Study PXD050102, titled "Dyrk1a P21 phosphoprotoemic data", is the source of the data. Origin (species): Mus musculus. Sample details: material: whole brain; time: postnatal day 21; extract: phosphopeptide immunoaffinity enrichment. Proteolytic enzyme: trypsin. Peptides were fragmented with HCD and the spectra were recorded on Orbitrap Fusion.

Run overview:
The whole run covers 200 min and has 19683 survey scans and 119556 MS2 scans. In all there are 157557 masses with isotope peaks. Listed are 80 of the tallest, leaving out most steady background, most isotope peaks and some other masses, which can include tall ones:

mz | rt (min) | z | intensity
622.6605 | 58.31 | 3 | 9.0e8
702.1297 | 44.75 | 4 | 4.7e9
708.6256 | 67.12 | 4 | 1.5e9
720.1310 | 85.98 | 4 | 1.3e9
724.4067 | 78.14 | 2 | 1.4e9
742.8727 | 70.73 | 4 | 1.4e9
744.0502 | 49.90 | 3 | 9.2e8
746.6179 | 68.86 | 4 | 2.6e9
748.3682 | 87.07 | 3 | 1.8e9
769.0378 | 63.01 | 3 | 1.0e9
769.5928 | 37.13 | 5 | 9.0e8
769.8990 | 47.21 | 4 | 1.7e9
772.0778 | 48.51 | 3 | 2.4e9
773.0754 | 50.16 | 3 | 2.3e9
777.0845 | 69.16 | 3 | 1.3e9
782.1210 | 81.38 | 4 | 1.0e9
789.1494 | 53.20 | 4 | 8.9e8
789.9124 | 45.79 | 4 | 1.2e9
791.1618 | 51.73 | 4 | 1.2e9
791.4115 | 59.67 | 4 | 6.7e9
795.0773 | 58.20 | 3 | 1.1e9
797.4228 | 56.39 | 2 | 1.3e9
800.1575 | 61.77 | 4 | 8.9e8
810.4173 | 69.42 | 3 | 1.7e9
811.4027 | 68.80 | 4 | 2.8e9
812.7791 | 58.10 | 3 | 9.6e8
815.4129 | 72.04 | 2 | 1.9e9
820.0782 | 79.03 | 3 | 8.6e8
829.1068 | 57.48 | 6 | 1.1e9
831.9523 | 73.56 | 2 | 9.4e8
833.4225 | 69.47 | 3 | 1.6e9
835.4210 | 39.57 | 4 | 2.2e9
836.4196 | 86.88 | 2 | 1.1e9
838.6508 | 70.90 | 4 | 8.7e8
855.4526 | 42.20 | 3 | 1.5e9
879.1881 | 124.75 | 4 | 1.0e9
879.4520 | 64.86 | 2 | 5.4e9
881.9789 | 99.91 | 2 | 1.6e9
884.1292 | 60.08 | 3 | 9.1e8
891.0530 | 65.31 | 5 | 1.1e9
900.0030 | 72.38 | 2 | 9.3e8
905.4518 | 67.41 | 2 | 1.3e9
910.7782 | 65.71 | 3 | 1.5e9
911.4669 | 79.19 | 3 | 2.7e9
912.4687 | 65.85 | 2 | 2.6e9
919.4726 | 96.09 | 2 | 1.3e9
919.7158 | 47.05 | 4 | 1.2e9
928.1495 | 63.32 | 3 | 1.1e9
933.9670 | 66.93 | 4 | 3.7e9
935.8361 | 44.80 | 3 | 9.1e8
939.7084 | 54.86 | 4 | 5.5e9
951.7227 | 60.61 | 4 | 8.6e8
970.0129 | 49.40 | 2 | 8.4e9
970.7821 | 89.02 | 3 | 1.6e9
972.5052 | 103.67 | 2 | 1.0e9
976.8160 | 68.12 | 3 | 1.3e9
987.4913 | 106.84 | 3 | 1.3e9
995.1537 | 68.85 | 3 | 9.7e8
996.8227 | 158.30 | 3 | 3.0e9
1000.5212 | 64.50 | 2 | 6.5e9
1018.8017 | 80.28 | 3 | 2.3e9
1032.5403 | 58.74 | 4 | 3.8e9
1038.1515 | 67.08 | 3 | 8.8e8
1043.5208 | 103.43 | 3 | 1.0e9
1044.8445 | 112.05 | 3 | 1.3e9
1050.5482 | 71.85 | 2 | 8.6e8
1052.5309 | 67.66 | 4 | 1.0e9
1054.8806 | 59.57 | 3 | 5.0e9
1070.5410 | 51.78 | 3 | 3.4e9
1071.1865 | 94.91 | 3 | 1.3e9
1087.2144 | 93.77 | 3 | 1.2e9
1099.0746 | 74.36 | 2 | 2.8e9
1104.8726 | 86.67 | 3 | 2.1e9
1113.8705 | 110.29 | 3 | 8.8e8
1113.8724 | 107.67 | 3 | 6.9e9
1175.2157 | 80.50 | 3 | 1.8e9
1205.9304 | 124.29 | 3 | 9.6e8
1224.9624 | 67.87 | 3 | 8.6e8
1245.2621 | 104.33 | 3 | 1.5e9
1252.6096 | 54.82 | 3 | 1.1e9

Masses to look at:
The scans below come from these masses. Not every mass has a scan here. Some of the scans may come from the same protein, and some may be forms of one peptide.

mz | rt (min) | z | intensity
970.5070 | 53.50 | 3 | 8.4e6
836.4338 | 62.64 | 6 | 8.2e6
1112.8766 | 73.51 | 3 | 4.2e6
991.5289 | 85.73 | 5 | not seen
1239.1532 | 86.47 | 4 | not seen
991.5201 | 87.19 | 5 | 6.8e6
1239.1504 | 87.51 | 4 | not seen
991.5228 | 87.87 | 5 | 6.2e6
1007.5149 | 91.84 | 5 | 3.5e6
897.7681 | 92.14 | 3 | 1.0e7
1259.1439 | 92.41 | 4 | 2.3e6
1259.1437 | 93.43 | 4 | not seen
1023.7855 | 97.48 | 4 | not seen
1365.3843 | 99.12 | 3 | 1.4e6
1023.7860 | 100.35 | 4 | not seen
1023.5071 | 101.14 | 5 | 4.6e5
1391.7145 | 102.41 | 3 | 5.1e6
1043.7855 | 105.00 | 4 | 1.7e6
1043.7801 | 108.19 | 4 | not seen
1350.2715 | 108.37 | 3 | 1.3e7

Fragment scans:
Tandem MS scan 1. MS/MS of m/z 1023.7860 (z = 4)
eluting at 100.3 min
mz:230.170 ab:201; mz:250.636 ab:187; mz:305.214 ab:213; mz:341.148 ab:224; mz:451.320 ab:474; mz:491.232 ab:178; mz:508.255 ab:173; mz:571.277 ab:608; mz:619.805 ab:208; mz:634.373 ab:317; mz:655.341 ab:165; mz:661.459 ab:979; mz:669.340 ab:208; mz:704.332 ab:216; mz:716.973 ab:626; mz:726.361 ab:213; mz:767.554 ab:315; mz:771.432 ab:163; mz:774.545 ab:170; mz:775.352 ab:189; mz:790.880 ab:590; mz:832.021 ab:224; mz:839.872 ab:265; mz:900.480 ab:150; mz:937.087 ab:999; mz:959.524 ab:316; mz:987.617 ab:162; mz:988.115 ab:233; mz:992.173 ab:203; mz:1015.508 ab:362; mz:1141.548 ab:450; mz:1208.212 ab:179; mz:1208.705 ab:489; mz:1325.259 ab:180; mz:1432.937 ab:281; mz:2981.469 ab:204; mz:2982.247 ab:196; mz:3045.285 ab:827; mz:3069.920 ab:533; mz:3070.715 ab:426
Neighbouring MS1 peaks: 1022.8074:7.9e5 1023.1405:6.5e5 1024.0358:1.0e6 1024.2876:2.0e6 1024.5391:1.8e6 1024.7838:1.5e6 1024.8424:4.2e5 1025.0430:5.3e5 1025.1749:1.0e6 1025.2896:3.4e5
Identified fragments: y1 451.320 | y3 661.459 | y4 774.545 | y7 1432.937 | y7²⁺ 716.973 | y9²⁺ 832.021 | y11²⁺ 937.087 | y12²⁺ 987.617 | y16²⁺ 1208.212 | internal NEP 341.148 | intact tag 305.214 | y12²⁺ M+1 988.115 | y16²⁺ M+1 1208.705
Best match: (tmtpro)-ITNHEDGS(ph)PVNEPNETTPLTEPEK(tmtpro)LPLK(tmtpro) (medium); or (tmtpro)-IT(ph)NHEDGSPVNEPNETTPLTEPEK(tmtpro)LPLK(tmtpro) (very low)

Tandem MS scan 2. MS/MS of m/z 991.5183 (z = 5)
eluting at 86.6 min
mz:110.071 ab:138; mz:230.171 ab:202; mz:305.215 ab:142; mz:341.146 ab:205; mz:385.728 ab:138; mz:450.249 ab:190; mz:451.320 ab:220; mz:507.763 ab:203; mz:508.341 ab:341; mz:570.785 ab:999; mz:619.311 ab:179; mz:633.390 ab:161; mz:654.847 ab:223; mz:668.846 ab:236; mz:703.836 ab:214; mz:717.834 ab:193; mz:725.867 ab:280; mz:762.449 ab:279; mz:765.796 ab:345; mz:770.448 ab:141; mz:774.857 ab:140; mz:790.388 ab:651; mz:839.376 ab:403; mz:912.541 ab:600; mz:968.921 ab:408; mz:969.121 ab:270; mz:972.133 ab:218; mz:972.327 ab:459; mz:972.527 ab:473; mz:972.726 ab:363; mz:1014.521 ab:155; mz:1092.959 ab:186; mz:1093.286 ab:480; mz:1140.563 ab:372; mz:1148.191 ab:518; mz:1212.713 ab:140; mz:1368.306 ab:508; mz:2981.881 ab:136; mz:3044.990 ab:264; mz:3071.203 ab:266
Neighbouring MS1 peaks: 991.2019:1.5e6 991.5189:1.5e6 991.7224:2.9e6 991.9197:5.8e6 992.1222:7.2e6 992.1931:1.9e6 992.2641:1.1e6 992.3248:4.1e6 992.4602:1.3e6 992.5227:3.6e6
Identified fragments: y1 451.320 | y2 508.341 | y21³⁺ 1092.959 | b3 633.390 | b4 770.448 | b4²⁺ 385.728 | b5²⁺ 450.249 | b6 1014.521 | b6²⁺ 507.763 | b10²⁺ 717.834 | b11²⁺ 774.857 | b12²⁺ 839.376 | b8-H3PO4 1140.563 | b8-H3PO4²⁺ 570.785 | b9-H3PO4²⁺ 619.311 | b10-H3PO4²⁺ 668.846 | b11-H3PO4²⁺ 725.867 | b12-H3PO4²⁺ 790.388 | internal NEP 341.146 | H immonium 110.071 | intact tag 305.215 | y21³⁺ M+1 1093.286
Best match: (tmtpro)-ITNHEDGS(ph)PVNEPNETTPLTEPEK(tmtpro)LPLK(tmtpro)EENGK(tmtpro) (fairly high)

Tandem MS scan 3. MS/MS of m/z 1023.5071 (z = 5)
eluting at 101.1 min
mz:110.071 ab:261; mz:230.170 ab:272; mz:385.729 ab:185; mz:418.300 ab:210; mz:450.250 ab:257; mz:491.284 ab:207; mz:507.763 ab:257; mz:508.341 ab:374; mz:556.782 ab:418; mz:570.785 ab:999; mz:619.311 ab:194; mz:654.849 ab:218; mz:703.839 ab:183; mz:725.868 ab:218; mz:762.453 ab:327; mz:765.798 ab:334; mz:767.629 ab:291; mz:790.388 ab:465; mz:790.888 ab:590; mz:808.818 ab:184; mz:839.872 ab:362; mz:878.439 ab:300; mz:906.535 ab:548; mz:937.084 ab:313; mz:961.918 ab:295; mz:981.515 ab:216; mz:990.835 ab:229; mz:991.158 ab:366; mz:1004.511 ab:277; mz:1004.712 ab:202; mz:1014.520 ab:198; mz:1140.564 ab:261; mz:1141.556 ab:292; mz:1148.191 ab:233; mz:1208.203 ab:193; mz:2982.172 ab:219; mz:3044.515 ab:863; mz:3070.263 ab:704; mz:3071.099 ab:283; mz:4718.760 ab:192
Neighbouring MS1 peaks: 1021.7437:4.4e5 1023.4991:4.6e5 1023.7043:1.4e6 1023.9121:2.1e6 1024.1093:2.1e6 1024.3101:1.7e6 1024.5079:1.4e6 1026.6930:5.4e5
Identified fragments: y2 508.341 | b1 418.300 | b4²⁺ 385.729 | b5²⁺ 450.250 | b6 1014.520 | b6²⁺ 507.763 | b8-H3PO4 1140.564 | b8-H3PO4²⁺ 570.785 | b9-H3PO4²⁺ 619.311 | b11-H3PO4²⁺ 725.868 | b12-H3PO4²⁺ 790.388 | H immonium 110.071 | b12-H3PO4²⁺ M+1 790.888
Best match: (tmtpro)-ITNHEDGS(ph)PVNEPNETT(ph)PLT(ph)EPEK(tmtpro)LPLK(tmtpro)EENGK(tmtpro) (low); or (tmtpro)-ITNHEDGS(ph)PVNEPNET(ph)T(ph)PLTEPEK(tmtpro)LPLK(tmtpro)EENGK(tmtpro) (low); or (tmtpro)-ITNHEDGS(ph)PVNEPNET(ph)TPLT(ph)EPEK(tmtpro)LPLK(tmtpro)EENGK(tmtpro) (very low)

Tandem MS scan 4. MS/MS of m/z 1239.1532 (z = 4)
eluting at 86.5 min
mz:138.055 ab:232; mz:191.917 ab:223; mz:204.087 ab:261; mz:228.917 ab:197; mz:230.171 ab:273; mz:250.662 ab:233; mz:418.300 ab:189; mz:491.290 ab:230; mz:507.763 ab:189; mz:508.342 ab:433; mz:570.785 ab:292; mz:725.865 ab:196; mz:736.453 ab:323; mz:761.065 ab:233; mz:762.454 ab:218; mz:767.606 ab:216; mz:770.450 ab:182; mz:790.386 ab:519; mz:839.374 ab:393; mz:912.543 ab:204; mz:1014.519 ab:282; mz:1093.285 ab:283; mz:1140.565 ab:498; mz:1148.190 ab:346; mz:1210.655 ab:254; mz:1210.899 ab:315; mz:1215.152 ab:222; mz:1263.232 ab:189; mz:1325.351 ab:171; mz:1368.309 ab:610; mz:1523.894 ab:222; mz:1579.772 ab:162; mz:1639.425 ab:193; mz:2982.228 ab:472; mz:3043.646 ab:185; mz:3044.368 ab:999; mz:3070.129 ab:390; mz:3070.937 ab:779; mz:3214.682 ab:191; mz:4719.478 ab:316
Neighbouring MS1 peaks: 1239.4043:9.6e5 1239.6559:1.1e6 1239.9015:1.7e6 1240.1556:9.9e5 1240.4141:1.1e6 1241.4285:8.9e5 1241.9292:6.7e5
The same neutral mass as scan 2, at another charge and at about the same time. Recurring here: scan 2's b4, b6, b6²⁺, b12²⁺ and y2.
Identified fragments: y2 508.342 | b1 418.300 | b4 770.450 | b6 1014.519 | b6²⁺ 507.763 | b12²⁺ 839.374 | b8-H3PO4 1140.565 | b8-H3PO4²⁺ 570.785 | b11-H3PO4²⁺ 725.865 | b12-H3PO4 1579.772 | b12-H3PO4²⁺ 790.386
Best match: (tmtpro)-ITNHEDGS(ph)PVNEPNETTPLTEPEK(tmtpro)LPLK(tmtpro)EENGK(tmtpro) (low)

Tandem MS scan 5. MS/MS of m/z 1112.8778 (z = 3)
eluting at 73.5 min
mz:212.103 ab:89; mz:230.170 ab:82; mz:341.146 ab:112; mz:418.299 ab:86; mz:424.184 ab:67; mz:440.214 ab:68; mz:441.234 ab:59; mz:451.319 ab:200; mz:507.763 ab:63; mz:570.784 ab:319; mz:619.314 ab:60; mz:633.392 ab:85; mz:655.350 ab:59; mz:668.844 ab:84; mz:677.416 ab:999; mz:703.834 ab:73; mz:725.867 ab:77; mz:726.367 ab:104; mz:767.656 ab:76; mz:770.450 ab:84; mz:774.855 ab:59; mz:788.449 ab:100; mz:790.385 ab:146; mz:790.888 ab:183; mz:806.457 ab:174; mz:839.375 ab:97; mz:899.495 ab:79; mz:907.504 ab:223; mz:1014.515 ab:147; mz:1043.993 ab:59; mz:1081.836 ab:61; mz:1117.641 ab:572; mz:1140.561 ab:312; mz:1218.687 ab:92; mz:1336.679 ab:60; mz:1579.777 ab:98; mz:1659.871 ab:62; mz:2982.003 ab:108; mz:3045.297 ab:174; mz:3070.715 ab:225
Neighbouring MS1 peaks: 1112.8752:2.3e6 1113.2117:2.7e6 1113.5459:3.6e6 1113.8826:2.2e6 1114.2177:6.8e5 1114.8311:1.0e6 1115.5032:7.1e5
Against scan 2, the neutral mass is about 1616.94 Da lighter. Shared peaks include scan 2's b3, b4, b6, b6²⁺, b11²⁺, b12²⁺ and y1.
Identified fragments: y1 451.319 | y3 677.416 | y4 806.457 | y5 907.504 | y7 1117.641 | y8 1218.687 | y12 1659.871 | b1 418.299 | b3 633.392 | b4 770.450 | b5 899.495 | b6 1014.515 | b6²⁺ 507.763 | b11²⁺ 774.855 | b12²⁺ 839.375 | y4-H2O 788.449 | b8-H3PO4 1140.561 | b8-H3PO4²⁺ 570.784 | b9-H3PO4²⁺ 619.314 | b10-H3PO4 1336.679 | b10-H3PO4²⁺ 668.844 | b11-H3PO4²⁺ 725.867 | b12-H3PO4 1579.777 | b12-H3PO4²⁺ 790.385 | internal PN 212.103 | internal NEP 341.146 | internal PVNE 440.214 | internal PLTE 441.234 | b11-H3PO4²⁺ M+1 726.367 | b12-H3PO4²⁺ M+1 790.888
Best match: (tmtpro)-ITNHEDGS(ph)PVNEPNETTPLTEPEK(tmtpro) (high)

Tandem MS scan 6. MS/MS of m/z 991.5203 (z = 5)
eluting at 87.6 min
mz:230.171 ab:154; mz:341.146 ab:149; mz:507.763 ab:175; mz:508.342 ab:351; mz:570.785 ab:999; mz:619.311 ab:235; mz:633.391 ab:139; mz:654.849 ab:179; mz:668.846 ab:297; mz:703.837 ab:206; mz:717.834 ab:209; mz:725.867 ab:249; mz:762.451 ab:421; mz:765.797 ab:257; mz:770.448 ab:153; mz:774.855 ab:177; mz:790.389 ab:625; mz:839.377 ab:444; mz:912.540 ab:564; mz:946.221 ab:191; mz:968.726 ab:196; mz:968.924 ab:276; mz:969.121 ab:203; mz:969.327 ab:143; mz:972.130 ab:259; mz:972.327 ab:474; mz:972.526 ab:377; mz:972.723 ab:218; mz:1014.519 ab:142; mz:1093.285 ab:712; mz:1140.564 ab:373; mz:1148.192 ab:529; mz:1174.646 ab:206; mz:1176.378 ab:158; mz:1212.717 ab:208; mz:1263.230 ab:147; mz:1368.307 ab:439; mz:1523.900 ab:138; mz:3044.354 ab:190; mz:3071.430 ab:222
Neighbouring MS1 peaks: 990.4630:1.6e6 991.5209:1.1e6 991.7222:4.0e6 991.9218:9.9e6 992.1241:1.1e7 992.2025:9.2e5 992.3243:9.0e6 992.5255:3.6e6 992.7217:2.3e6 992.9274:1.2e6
Same precursor as scan 2. Recurring here: scan 2's b3, b4, b6, b6²⁺, b10²⁺, b11²⁺, b12²⁺ and y2.
Identified fragments: y2 508.342 | b3 633.391 | b4 770.448 | b6 1014.519 | b6²⁺ 507.763 | b10²⁺ 717.834 | b11²⁺ 774.855 | b12²⁺ 839.377 | b8-H3PO4 1140.564 | b8-H3PO4²⁺ 570.785 | b9-H3PO4²⁺ 619.311 | b10-H3PO4²⁺ 668.846 | b11-H3PO4²⁺ 725.867 | b12-H3PO4²⁺ 790.389 | internal NEP 341.146
Best match: (tmtpro)-ITNHEDGS(ph)PVNEPNETTPLTEPEK(tmtpro)LPLK(tmtpro)EENGK(tmtpro) (fairly high)

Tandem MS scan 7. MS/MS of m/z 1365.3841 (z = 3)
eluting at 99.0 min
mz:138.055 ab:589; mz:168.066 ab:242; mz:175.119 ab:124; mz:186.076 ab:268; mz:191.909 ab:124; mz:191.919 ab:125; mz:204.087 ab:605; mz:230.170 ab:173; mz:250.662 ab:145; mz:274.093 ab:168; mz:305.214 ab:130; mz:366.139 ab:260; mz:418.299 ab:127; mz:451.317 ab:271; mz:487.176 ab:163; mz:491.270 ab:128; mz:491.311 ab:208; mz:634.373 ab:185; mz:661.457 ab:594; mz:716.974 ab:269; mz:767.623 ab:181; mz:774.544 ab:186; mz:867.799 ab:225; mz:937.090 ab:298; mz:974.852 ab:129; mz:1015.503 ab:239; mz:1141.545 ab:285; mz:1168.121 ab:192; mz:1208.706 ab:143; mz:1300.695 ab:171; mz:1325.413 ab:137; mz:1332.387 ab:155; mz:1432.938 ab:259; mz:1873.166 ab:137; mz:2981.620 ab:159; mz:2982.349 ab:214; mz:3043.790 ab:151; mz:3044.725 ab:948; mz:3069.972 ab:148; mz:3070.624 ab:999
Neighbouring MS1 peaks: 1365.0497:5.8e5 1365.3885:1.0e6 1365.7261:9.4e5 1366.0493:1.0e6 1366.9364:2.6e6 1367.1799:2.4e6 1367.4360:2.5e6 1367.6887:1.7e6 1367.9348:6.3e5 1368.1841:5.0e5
Identified fragments: y1 451.317 | y3 661.457 | y4 774.544 | y7 1432.938 | y7²⁺ 716.974 | y11 1873.166 | y11²⁺ 937.090 | b1 418.299 | b8-NH3 1141.545 | intact tag 305.214
Best match: (tmtpro)-ITNHEDGSPVNEPNETT(ph)PLTEPEK(tmtpro)LPLK(tmtpro) via the M+2 peak (very low); or (tmtpro)-ITNHEDGS(ph)PVNEPNETTPLTEPEK(tmtpro)LPLK(tmtpro) via the M+2 peak (very low)

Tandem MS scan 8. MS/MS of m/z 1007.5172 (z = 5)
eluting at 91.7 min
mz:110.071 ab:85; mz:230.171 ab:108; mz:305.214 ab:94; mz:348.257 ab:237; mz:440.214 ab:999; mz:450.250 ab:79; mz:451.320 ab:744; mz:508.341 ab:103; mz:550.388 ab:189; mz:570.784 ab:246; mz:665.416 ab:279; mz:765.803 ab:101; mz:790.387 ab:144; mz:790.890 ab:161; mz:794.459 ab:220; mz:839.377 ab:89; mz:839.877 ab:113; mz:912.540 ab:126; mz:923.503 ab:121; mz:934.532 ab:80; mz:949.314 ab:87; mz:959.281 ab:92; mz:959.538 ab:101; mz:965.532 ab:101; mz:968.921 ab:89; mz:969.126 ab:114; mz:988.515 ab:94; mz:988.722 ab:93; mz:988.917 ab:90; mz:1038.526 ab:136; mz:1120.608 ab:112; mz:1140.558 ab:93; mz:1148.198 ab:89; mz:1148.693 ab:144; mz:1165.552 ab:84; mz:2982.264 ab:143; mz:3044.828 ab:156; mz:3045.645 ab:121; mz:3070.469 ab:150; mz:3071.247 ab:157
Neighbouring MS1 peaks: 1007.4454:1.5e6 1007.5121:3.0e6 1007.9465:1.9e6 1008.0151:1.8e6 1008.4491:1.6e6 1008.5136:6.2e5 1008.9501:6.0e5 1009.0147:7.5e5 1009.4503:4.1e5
Identified fragments: y1 451.320 | y2 508.341 | b5²⁺ 450.250 | b12²⁺ 839.377 | b8-H3PO4 1140.558 | b8-H3PO4²⁺ 570.784 | b12-H3PO4²⁺ 790.387 | internal PVNE 440.214 | H immonium 110.071 | intact tag 305.214 | b12-H3PO4²⁺ M+1 790.890 | b12²⁺ M+1 839.877
Best match: (tmtpro)-ITNHEDGS(ph)PVNEPNETT(ph)PLTEPEK(tmtpro)LPLK(tmtpro)EENGK(tmtpro) (very low); or (tmtpro)-ITNHEDGS(ph)PVNEPNETTPLT(ph)EPEK(tmtpro)LPLK(tmtpro)EENGK(tmtpro) (very low); or (tmtpro)-ITNHEDGS(ph)PVNEPNET(ph)TPLTEPEK(tmtpro)LPLK(tmtpro)EENGK(tmtpro) (very low)

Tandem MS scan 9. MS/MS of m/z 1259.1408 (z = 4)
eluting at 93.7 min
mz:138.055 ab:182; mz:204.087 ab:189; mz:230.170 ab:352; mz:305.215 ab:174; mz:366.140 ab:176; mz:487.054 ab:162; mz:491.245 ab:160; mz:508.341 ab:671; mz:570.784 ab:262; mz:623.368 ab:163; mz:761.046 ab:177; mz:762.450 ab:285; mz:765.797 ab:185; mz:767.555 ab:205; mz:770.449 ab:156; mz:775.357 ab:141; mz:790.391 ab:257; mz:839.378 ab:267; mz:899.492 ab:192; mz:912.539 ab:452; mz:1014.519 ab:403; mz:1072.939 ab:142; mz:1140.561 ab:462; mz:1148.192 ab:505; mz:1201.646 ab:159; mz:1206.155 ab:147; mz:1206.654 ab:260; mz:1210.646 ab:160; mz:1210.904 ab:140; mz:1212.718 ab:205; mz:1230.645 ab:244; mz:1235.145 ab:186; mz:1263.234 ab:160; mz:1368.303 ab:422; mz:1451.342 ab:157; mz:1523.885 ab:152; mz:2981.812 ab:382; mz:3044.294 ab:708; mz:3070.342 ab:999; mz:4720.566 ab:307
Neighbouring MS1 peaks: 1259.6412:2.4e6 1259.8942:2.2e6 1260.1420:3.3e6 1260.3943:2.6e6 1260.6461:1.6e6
Identified fragments: y2 508.341 | b4 770.449 | b5 899.492 | b6 1014.519 | b12²⁺ 839.378 | b8-H3PO4 1140.561 | b8-H3PO4²⁺ 570.784 | b12-H3PO4²⁺ 790.391 | intact tag 305.215
Best match: (tmtpro)-ITNHEDGS(ph)PVNEPNETT(ph)PLTEPEK(tmtpro)LPLK(tmtpro)EENGK(tmtpro) (very low); or (tmtpro)-ITNHEDGS(ph)PVNEPNETTPLT(ph)EPEK(tmtpro)LPLK(tmtpro)EENGK(tmtpro) (very low); or (tmtpro)-ITNHEDGS(ph)PVNEPNET(ph)TPLTEPEK(tmtpro)LPLK(tmtpro)EENGK(tmtpro) (very low)

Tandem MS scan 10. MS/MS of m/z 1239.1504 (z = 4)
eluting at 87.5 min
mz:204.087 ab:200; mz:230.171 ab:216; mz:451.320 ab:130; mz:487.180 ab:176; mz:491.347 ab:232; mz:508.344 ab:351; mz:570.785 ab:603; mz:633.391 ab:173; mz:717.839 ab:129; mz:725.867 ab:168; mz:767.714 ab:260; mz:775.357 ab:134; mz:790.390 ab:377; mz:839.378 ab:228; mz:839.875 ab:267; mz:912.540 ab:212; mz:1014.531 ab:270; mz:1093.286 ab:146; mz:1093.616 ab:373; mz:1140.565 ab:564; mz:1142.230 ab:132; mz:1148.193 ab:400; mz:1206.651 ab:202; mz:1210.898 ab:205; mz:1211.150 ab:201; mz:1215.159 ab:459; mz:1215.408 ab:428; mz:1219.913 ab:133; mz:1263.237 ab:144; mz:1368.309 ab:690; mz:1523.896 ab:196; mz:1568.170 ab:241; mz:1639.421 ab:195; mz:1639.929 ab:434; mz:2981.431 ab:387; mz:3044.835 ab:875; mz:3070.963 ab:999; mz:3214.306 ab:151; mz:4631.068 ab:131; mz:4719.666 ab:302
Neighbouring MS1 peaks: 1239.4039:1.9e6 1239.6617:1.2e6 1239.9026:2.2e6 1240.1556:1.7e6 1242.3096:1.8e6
The same neutral mass as scan 6, in a different charge state and at about the same time. Shared peaks include that scan's b3, b6, b10²⁺, b12²⁺ and y2.
Identified fragments: y1 451.320 | y2 508.344 | b3 633.391 | b6 1014.531 | b10²⁺ 717.839 | b12²⁺ 839.378 | b8-H3PO4 1140.565 | b8-H3PO4²⁺ 570.785 | b11-H3PO4²⁺ 725.867 | b12-H3PO4²⁺ 790.390 | a2 491.347 | b12²⁺ M+1 839.875
Best match: (tmtpro)-ITNHEDGS(ph)PVNEPNETTPLTEPEK(tmtpro)LPLK(tmtpro)EENGK(tmtpro) (fairly high)

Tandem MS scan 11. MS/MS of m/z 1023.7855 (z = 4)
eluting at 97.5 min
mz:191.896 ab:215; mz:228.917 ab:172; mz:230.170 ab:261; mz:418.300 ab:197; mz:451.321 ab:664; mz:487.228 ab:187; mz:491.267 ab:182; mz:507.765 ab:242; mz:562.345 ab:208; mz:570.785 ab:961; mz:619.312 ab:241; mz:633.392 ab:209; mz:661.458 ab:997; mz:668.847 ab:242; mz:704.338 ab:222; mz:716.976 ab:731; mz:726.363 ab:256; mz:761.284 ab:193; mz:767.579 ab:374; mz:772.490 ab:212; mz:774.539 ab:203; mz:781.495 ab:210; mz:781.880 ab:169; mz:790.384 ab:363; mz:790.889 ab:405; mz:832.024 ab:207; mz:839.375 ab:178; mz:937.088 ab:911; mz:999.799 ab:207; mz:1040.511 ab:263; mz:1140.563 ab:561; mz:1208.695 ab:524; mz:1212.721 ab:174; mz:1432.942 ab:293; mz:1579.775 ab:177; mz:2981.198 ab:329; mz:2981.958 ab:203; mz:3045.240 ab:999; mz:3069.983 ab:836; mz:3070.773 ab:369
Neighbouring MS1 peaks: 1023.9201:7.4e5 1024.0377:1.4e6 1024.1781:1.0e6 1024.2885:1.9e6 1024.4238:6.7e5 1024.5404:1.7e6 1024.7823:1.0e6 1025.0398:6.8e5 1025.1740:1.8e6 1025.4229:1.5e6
Relative to scan 5, the neutral mass is about 755.50 Da heavier. Recurring here: scan 5's b1, b3, b6²⁺, b12²⁺ and y1. Shifted by that mass: scan 5's y3 to 1432.942 (y7 here).
Identified fragments: y1 451.321 | y3 661.458 | y4 774.539 | y7 1432.942 | y7²⁺ 716.976 | y8²⁺ 781.495 | y9²⁺ 832.024 | y11²⁺ 937.088 | b1 418.300 | b3 633.392 | b6²⁺ 507.765 | b12²⁺ 839.375 | y8-H2O²⁺ 772.490 | b8-H3PO4 1140.563 | b8-H3PO4²⁺ 570.785 | b9-H3PO4²⁺ 619.312 | b10-H3PO4²⁺ 668.847 | b12-H3PO4 1579.775 | b12-H3PO4²⁺ 790.384 | b12-H3PO4²⁺ M+1 790.889
Best match: (tmtpro)-ITNHEDGS(ph)PVNEPNETTPLTEPEK(tmtpro)LPLK(tmtpro) (high)

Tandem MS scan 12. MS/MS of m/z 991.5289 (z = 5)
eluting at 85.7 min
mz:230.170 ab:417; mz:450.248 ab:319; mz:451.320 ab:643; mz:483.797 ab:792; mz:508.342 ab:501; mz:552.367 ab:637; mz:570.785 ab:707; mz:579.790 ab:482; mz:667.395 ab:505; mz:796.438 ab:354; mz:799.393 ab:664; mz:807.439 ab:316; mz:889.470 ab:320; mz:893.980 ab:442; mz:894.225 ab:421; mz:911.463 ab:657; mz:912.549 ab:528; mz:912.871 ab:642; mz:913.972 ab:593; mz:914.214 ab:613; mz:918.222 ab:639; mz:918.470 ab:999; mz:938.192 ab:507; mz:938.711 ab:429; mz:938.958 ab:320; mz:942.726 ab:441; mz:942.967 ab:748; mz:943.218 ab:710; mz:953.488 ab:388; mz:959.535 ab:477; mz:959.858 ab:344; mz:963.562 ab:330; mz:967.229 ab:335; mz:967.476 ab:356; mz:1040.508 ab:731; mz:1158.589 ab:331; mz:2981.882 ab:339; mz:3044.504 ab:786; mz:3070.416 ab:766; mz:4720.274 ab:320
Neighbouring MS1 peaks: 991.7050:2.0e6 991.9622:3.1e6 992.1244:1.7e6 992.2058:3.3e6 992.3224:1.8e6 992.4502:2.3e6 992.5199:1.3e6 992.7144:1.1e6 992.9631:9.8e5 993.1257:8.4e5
Identified fragments: y1 451.320 | y2 508.342 | b5²⁺ 450.248 | b8²⁺ 579.790 | b12²⁺ 799.393 | b8-H2O²⁺ 570.785
Best match: (tmtpro)-ITNHEDGSPVNEPNETT(ph)PLTEPEK(tmtpro)LPLK(tmtpro)EENGK(tmtpro) (low); or (tmtpro)-ITNHEDGSPVNEPNET(ph)TPLTEPEK(tmtpro)LPLK(tmtpro)EENGK(tmtpro) (very low); or (tmtpro)-ITNHEDGSPVNEPNETTPLT(ph)EPEK(tmtpro)LPLK(tmtpro)EENGK(tmtpro) (very low)

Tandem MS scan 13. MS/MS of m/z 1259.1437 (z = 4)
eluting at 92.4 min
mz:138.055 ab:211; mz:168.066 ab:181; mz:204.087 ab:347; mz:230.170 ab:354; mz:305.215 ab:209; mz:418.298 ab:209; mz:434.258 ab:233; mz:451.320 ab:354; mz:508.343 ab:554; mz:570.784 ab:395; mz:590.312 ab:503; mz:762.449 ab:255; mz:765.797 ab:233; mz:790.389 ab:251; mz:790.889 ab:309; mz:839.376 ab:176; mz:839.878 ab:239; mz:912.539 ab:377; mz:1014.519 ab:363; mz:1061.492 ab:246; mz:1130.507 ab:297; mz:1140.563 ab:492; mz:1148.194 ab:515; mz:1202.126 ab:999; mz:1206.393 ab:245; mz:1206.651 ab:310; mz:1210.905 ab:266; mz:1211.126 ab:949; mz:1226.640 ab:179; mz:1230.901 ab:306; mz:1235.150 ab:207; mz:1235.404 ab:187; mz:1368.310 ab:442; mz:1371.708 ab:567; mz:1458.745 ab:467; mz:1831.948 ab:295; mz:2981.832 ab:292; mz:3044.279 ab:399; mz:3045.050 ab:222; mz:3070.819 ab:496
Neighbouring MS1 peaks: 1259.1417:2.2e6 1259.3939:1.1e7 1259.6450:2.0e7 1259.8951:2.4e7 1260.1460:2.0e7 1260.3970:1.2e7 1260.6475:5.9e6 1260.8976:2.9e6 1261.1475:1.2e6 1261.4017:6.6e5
Identified fragments: y1 451.320 | y2 508.343 | b1 418.298 | b6 1014.519 | b12²⁺ 839.376 | b8-H3PO4 1140.563 | b8-H3PO4²⁺ 570.784 | b12-H3PO4²⁺ 790.389 | intact tag 305.215 | b12-H3PO4²⁺ M+1 790.889 | b12²⁺ M+1 839.878
Best match: (tmtpro)-ITNHEDGS(ph)PVNEPNETT(ph)PLTEPEK(tmtpro)LPLK(tmtpro)EENGK(tmtpro) (very low); or (tmtpro)-ITNHEDGS(ph)PVNEPNETTPLT(ph)EPEK(tmtpro)LPLK(tmtpro)EENGK(tmtpro) (very low); or (tmtpro)-ITNHEDGS(ph)PVNEPNET(ph)TPLTEPEK(tmtpro)LPLK(tmtpro)EENGK(tmtpro) (very low)

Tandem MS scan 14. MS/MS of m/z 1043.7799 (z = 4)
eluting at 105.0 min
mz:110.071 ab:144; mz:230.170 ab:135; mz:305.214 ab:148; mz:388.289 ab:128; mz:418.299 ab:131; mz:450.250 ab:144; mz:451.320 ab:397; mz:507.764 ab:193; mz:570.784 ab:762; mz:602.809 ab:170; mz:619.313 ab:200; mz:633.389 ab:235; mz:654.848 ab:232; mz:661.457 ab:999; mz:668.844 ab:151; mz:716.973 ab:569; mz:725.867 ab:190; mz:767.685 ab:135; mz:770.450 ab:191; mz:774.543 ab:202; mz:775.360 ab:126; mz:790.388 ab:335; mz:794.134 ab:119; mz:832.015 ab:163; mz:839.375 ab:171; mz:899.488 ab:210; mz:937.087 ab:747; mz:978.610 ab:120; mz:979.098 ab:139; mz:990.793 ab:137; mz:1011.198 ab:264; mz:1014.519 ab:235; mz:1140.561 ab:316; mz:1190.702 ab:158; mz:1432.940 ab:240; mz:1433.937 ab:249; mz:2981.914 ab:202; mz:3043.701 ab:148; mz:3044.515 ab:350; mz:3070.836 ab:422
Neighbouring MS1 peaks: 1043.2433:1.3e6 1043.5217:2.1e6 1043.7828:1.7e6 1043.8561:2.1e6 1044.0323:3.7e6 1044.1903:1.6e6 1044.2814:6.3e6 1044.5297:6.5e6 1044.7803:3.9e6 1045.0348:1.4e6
Compared with scan 11, this peptide measures about 79.98 Da heavier. The peaks in common include scan 11's b12²⁺, y1, y3, y4, y7, y7²⁺, y9²⁺ and y11²⁺.
Identified fragments: y1 451.320 | y3 661.457 | y4 774.543 | y7 1432.940 | y7²⁺ 716.973 | y9²⁺ 832.015 | y11²⁺ 937.087 | b1 418.299 | b3 633.389 | b4 770.450 | b5 899.488 | b5²⁺ 450.250 | b6 1014.519 | b6²⁺ 507.764 | b12²⁺ 839.375 | y12-H3PO4²⁺ 978.610 | b8-H3PO4 1140.561 | b8-H3PO4²⁺ 570.784 | b9-H3PO4²⁺ 619.313 | b10-H3PO4²⁺ 668.844 | b11-H3PO4²⁺ 725.867 | b12-H3PO4²⁺ 790.388 | H immonium 110.071 | intact tag 305.214 | y7 M+1 1433.937
Best match: (tmtpro)-ITNHEDGS(ph)PVNEPNETT(ph)PLTEPEK(tmtpro)LPLK(tmtpro) (high)

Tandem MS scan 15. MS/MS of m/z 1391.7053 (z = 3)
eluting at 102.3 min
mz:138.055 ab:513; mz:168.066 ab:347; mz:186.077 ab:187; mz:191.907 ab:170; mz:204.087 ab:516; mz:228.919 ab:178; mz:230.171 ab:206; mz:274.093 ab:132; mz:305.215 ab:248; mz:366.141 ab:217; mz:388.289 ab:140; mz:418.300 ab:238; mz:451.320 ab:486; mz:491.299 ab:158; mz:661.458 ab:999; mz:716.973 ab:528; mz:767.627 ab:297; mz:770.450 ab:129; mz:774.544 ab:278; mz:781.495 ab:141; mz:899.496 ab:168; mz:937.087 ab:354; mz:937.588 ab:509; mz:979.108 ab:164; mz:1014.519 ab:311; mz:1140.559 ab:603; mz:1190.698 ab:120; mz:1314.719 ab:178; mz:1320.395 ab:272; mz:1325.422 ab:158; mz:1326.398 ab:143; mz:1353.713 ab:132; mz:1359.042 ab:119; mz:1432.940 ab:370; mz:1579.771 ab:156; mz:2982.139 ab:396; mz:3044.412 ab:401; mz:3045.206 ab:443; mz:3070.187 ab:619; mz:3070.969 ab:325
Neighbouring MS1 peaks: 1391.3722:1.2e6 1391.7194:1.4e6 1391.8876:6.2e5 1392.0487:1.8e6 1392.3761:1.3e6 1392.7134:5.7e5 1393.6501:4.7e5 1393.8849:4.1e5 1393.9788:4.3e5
Identified fragments: y1 451.320 | y3 661.458 | y4 774.544 | y7 1432.940 | y7²⁺ 716.973 | y8²⁺ 781.495 | y11²⁺ 937.087 | b1 418.300 | b4 770.450 | b5 899.496 | b6 1014.519 | b8-H3PO4 1140.559 | intact tag 305.215 | y11²⁺ M+1 937.588
Best match: (tmtpro)-ITNHEDGS(ph)PVNEPNETT(ph)PLTEPEK(tmtpro)LPLK(tmtpro) via the M+1 peak (medium); or (tmtpro)-ITNHEDGS(ph)PVNEPNET(ph)TPLTEPEK(tmtpro)LPLK(tmtpro) via the M+1 peak (very low)

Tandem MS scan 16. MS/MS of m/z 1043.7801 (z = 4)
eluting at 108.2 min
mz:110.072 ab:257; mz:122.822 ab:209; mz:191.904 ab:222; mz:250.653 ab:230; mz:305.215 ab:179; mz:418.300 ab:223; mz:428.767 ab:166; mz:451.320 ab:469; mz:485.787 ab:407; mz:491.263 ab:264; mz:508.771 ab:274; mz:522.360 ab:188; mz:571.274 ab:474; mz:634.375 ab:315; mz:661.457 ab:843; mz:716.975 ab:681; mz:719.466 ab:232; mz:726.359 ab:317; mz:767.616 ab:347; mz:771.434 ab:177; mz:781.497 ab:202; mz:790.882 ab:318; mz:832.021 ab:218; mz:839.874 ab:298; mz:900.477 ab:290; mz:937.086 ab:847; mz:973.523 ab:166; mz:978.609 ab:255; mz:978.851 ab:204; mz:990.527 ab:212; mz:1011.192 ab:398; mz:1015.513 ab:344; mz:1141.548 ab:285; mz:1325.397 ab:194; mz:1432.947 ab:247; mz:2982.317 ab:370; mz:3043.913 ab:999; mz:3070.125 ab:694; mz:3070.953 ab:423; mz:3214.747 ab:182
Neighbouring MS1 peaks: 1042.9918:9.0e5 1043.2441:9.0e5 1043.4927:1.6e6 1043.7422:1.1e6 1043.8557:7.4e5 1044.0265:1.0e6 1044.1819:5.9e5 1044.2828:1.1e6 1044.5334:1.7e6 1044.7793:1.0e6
The same precursor as scan 14, but 3 min later. Shared peaks include scan 14's b1, y1, y3, y7, y7²⁺, y9²⁺ and y11²⁺.
Identified fragments: y1 451.320 | y3 661.457 | y7 1432.947 | y7²⁺ 716.975 | y8²⁺ 781.497 | y9²⁺ 832.021 | y11²⁺ 937.086 | y20³⁺ 978.851 | b1 418.300 | y12-H3PO4²⁺ 978.609 | H immonium 110.072 | intact tag 305.215
Best match: (tmtpro)-ITNHEDGS(ph)PVNEPNETT(ph)PLTEPEK(tmtpro)LPLK(tmtpro) (medium); or (tmtpro)-ITNHEDGSPVNEPNET(ph)T(ph)PLTEPEK(tmtpro)LPLK(tmtpro) (very low); or (tmtpro)-IT(ph)NHEDGSPVNEPNETT(ph)PLTEPEK(tmtpro)LPLK(tmtpro) (very low)

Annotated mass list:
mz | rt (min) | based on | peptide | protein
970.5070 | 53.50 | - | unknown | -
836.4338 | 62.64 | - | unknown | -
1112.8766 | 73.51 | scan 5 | (tmtpro)-ITNHEDGS(ph)PVNEPNETTPLTEPEK(tmtpro) | Ncam2
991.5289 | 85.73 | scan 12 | (tmtpro)-ITNHEDGSPVNEPNETT(ph)PLTEPEK(tmtpro)LPLK(tmtpro)EENGK(tmtpro) (only a guess) | Ncam2, if the peptide is right
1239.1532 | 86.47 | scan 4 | (tmtpro)-ITNHEDGS(ph)PVNEPNETTPLTEPEK(tmtpro)LPLK(tmtpro)EENGK(tmtpro) (uncertain) | Ncam2, if the peptide is right
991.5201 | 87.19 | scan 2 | (tmtpro)-ITNHEDGS(ph)PVNEPNETTPLTEPEK(tmtpro)LPLK(tmtpro)EENGK(tmtpro) | Ncam2
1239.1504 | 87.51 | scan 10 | (tmtpro)-ITNHEDGS(ph)PVNEPNETTPLTEPEK(tmtpro)LPLK(tmtpro)EENGK(tmtpro) | Ncam2
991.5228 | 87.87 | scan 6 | (tmtpro)-ITNHEDGS(ph)PVNEPNETTPLTEPEK(tmtpro)LPLK(tmtpro)EENGK(tmtpro) | Ncam2
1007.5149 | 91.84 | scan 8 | (tmtpro)-ITNHEDGS(ph)PVNEPNETT(ph)PLTEPEK(tmtpro)LPLK(tmtpro)EENGK(tmtpro) (only a guess) | Ncam2, if the peptide is right
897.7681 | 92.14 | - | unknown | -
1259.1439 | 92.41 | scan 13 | (tmtpro)-ITNHEDGS(ph)PVNEPNETT(ph)PLTEPEK(tmtpro)LPLK(tmtpro)EENGK(tmtpro) (only a guess) | Ncam2, if the peptide is right
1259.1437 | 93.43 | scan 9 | (tmtpro)-ITNHEDGS(ph)PVNEPNETT(ph)PLTEPEK(tmtpro)LPLK(tmtpro)EENGK(tmtpro) (only a guess) | Ncam2, if the peptide is right
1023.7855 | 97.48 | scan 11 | (tmtpro)-ITNHEDGS(ph)PVNEPNETTPLTEPEK(tmtpro)LPLK(tmtpro) | Ncam2
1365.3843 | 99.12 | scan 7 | (tmtpro)-ITNHEDGSPVNEPNETT(ph)PLTEPEK(tmtpro)LPLK(tmtpro) via the M+2 peak (only a guess) | Ncam2, if the peptide is right
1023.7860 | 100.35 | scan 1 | (tmtpro)-ITNHEDGS(ph)PVNEPNETTPLTEPEK(tmtpro)LPLK(tmtpro) (site uncertain) | Ncam2
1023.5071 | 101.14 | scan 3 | (tmtpro)-ITNHEDGS(ph)PVNEPNETT(ph)PLT(ph)EPEK(tmtpro)LPLK(tmtpro)EENGK(tmtpro) (site uncertain) | Ncam2
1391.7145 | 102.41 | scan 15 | (tmtpro)-ITNHEDGS(ph)PVNEPNETT(ph)PLTEPEK(tmtpro)LPLK(tmtpro) via the M+1 peak (site uncertain) | Ncam2
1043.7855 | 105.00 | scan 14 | (tmtpro)-ITNHEDGS(ph)PVNEPNETT(ph)PLTEPEK(tmtpro)LPLK(tmtpro) | Ncam2
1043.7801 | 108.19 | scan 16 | (tmtpro)-ITNHEDGS(ph)PVNEPNETT(ph)PLTEPEK(tmtpro)LPLK(tmtpro) (site uncertain) | Ncam2
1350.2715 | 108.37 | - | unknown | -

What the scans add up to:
- Scans 1, 2, 3, 5, 6, 10, 11, 14, 15 and 16: 3 peptides of Neural cell adhesion molecule 2 (Ncam2, O35136). These scans cover residues 779-811 of its 837 residues. Scans 4, 7, 8, 9, 12 and 13 may belong here too.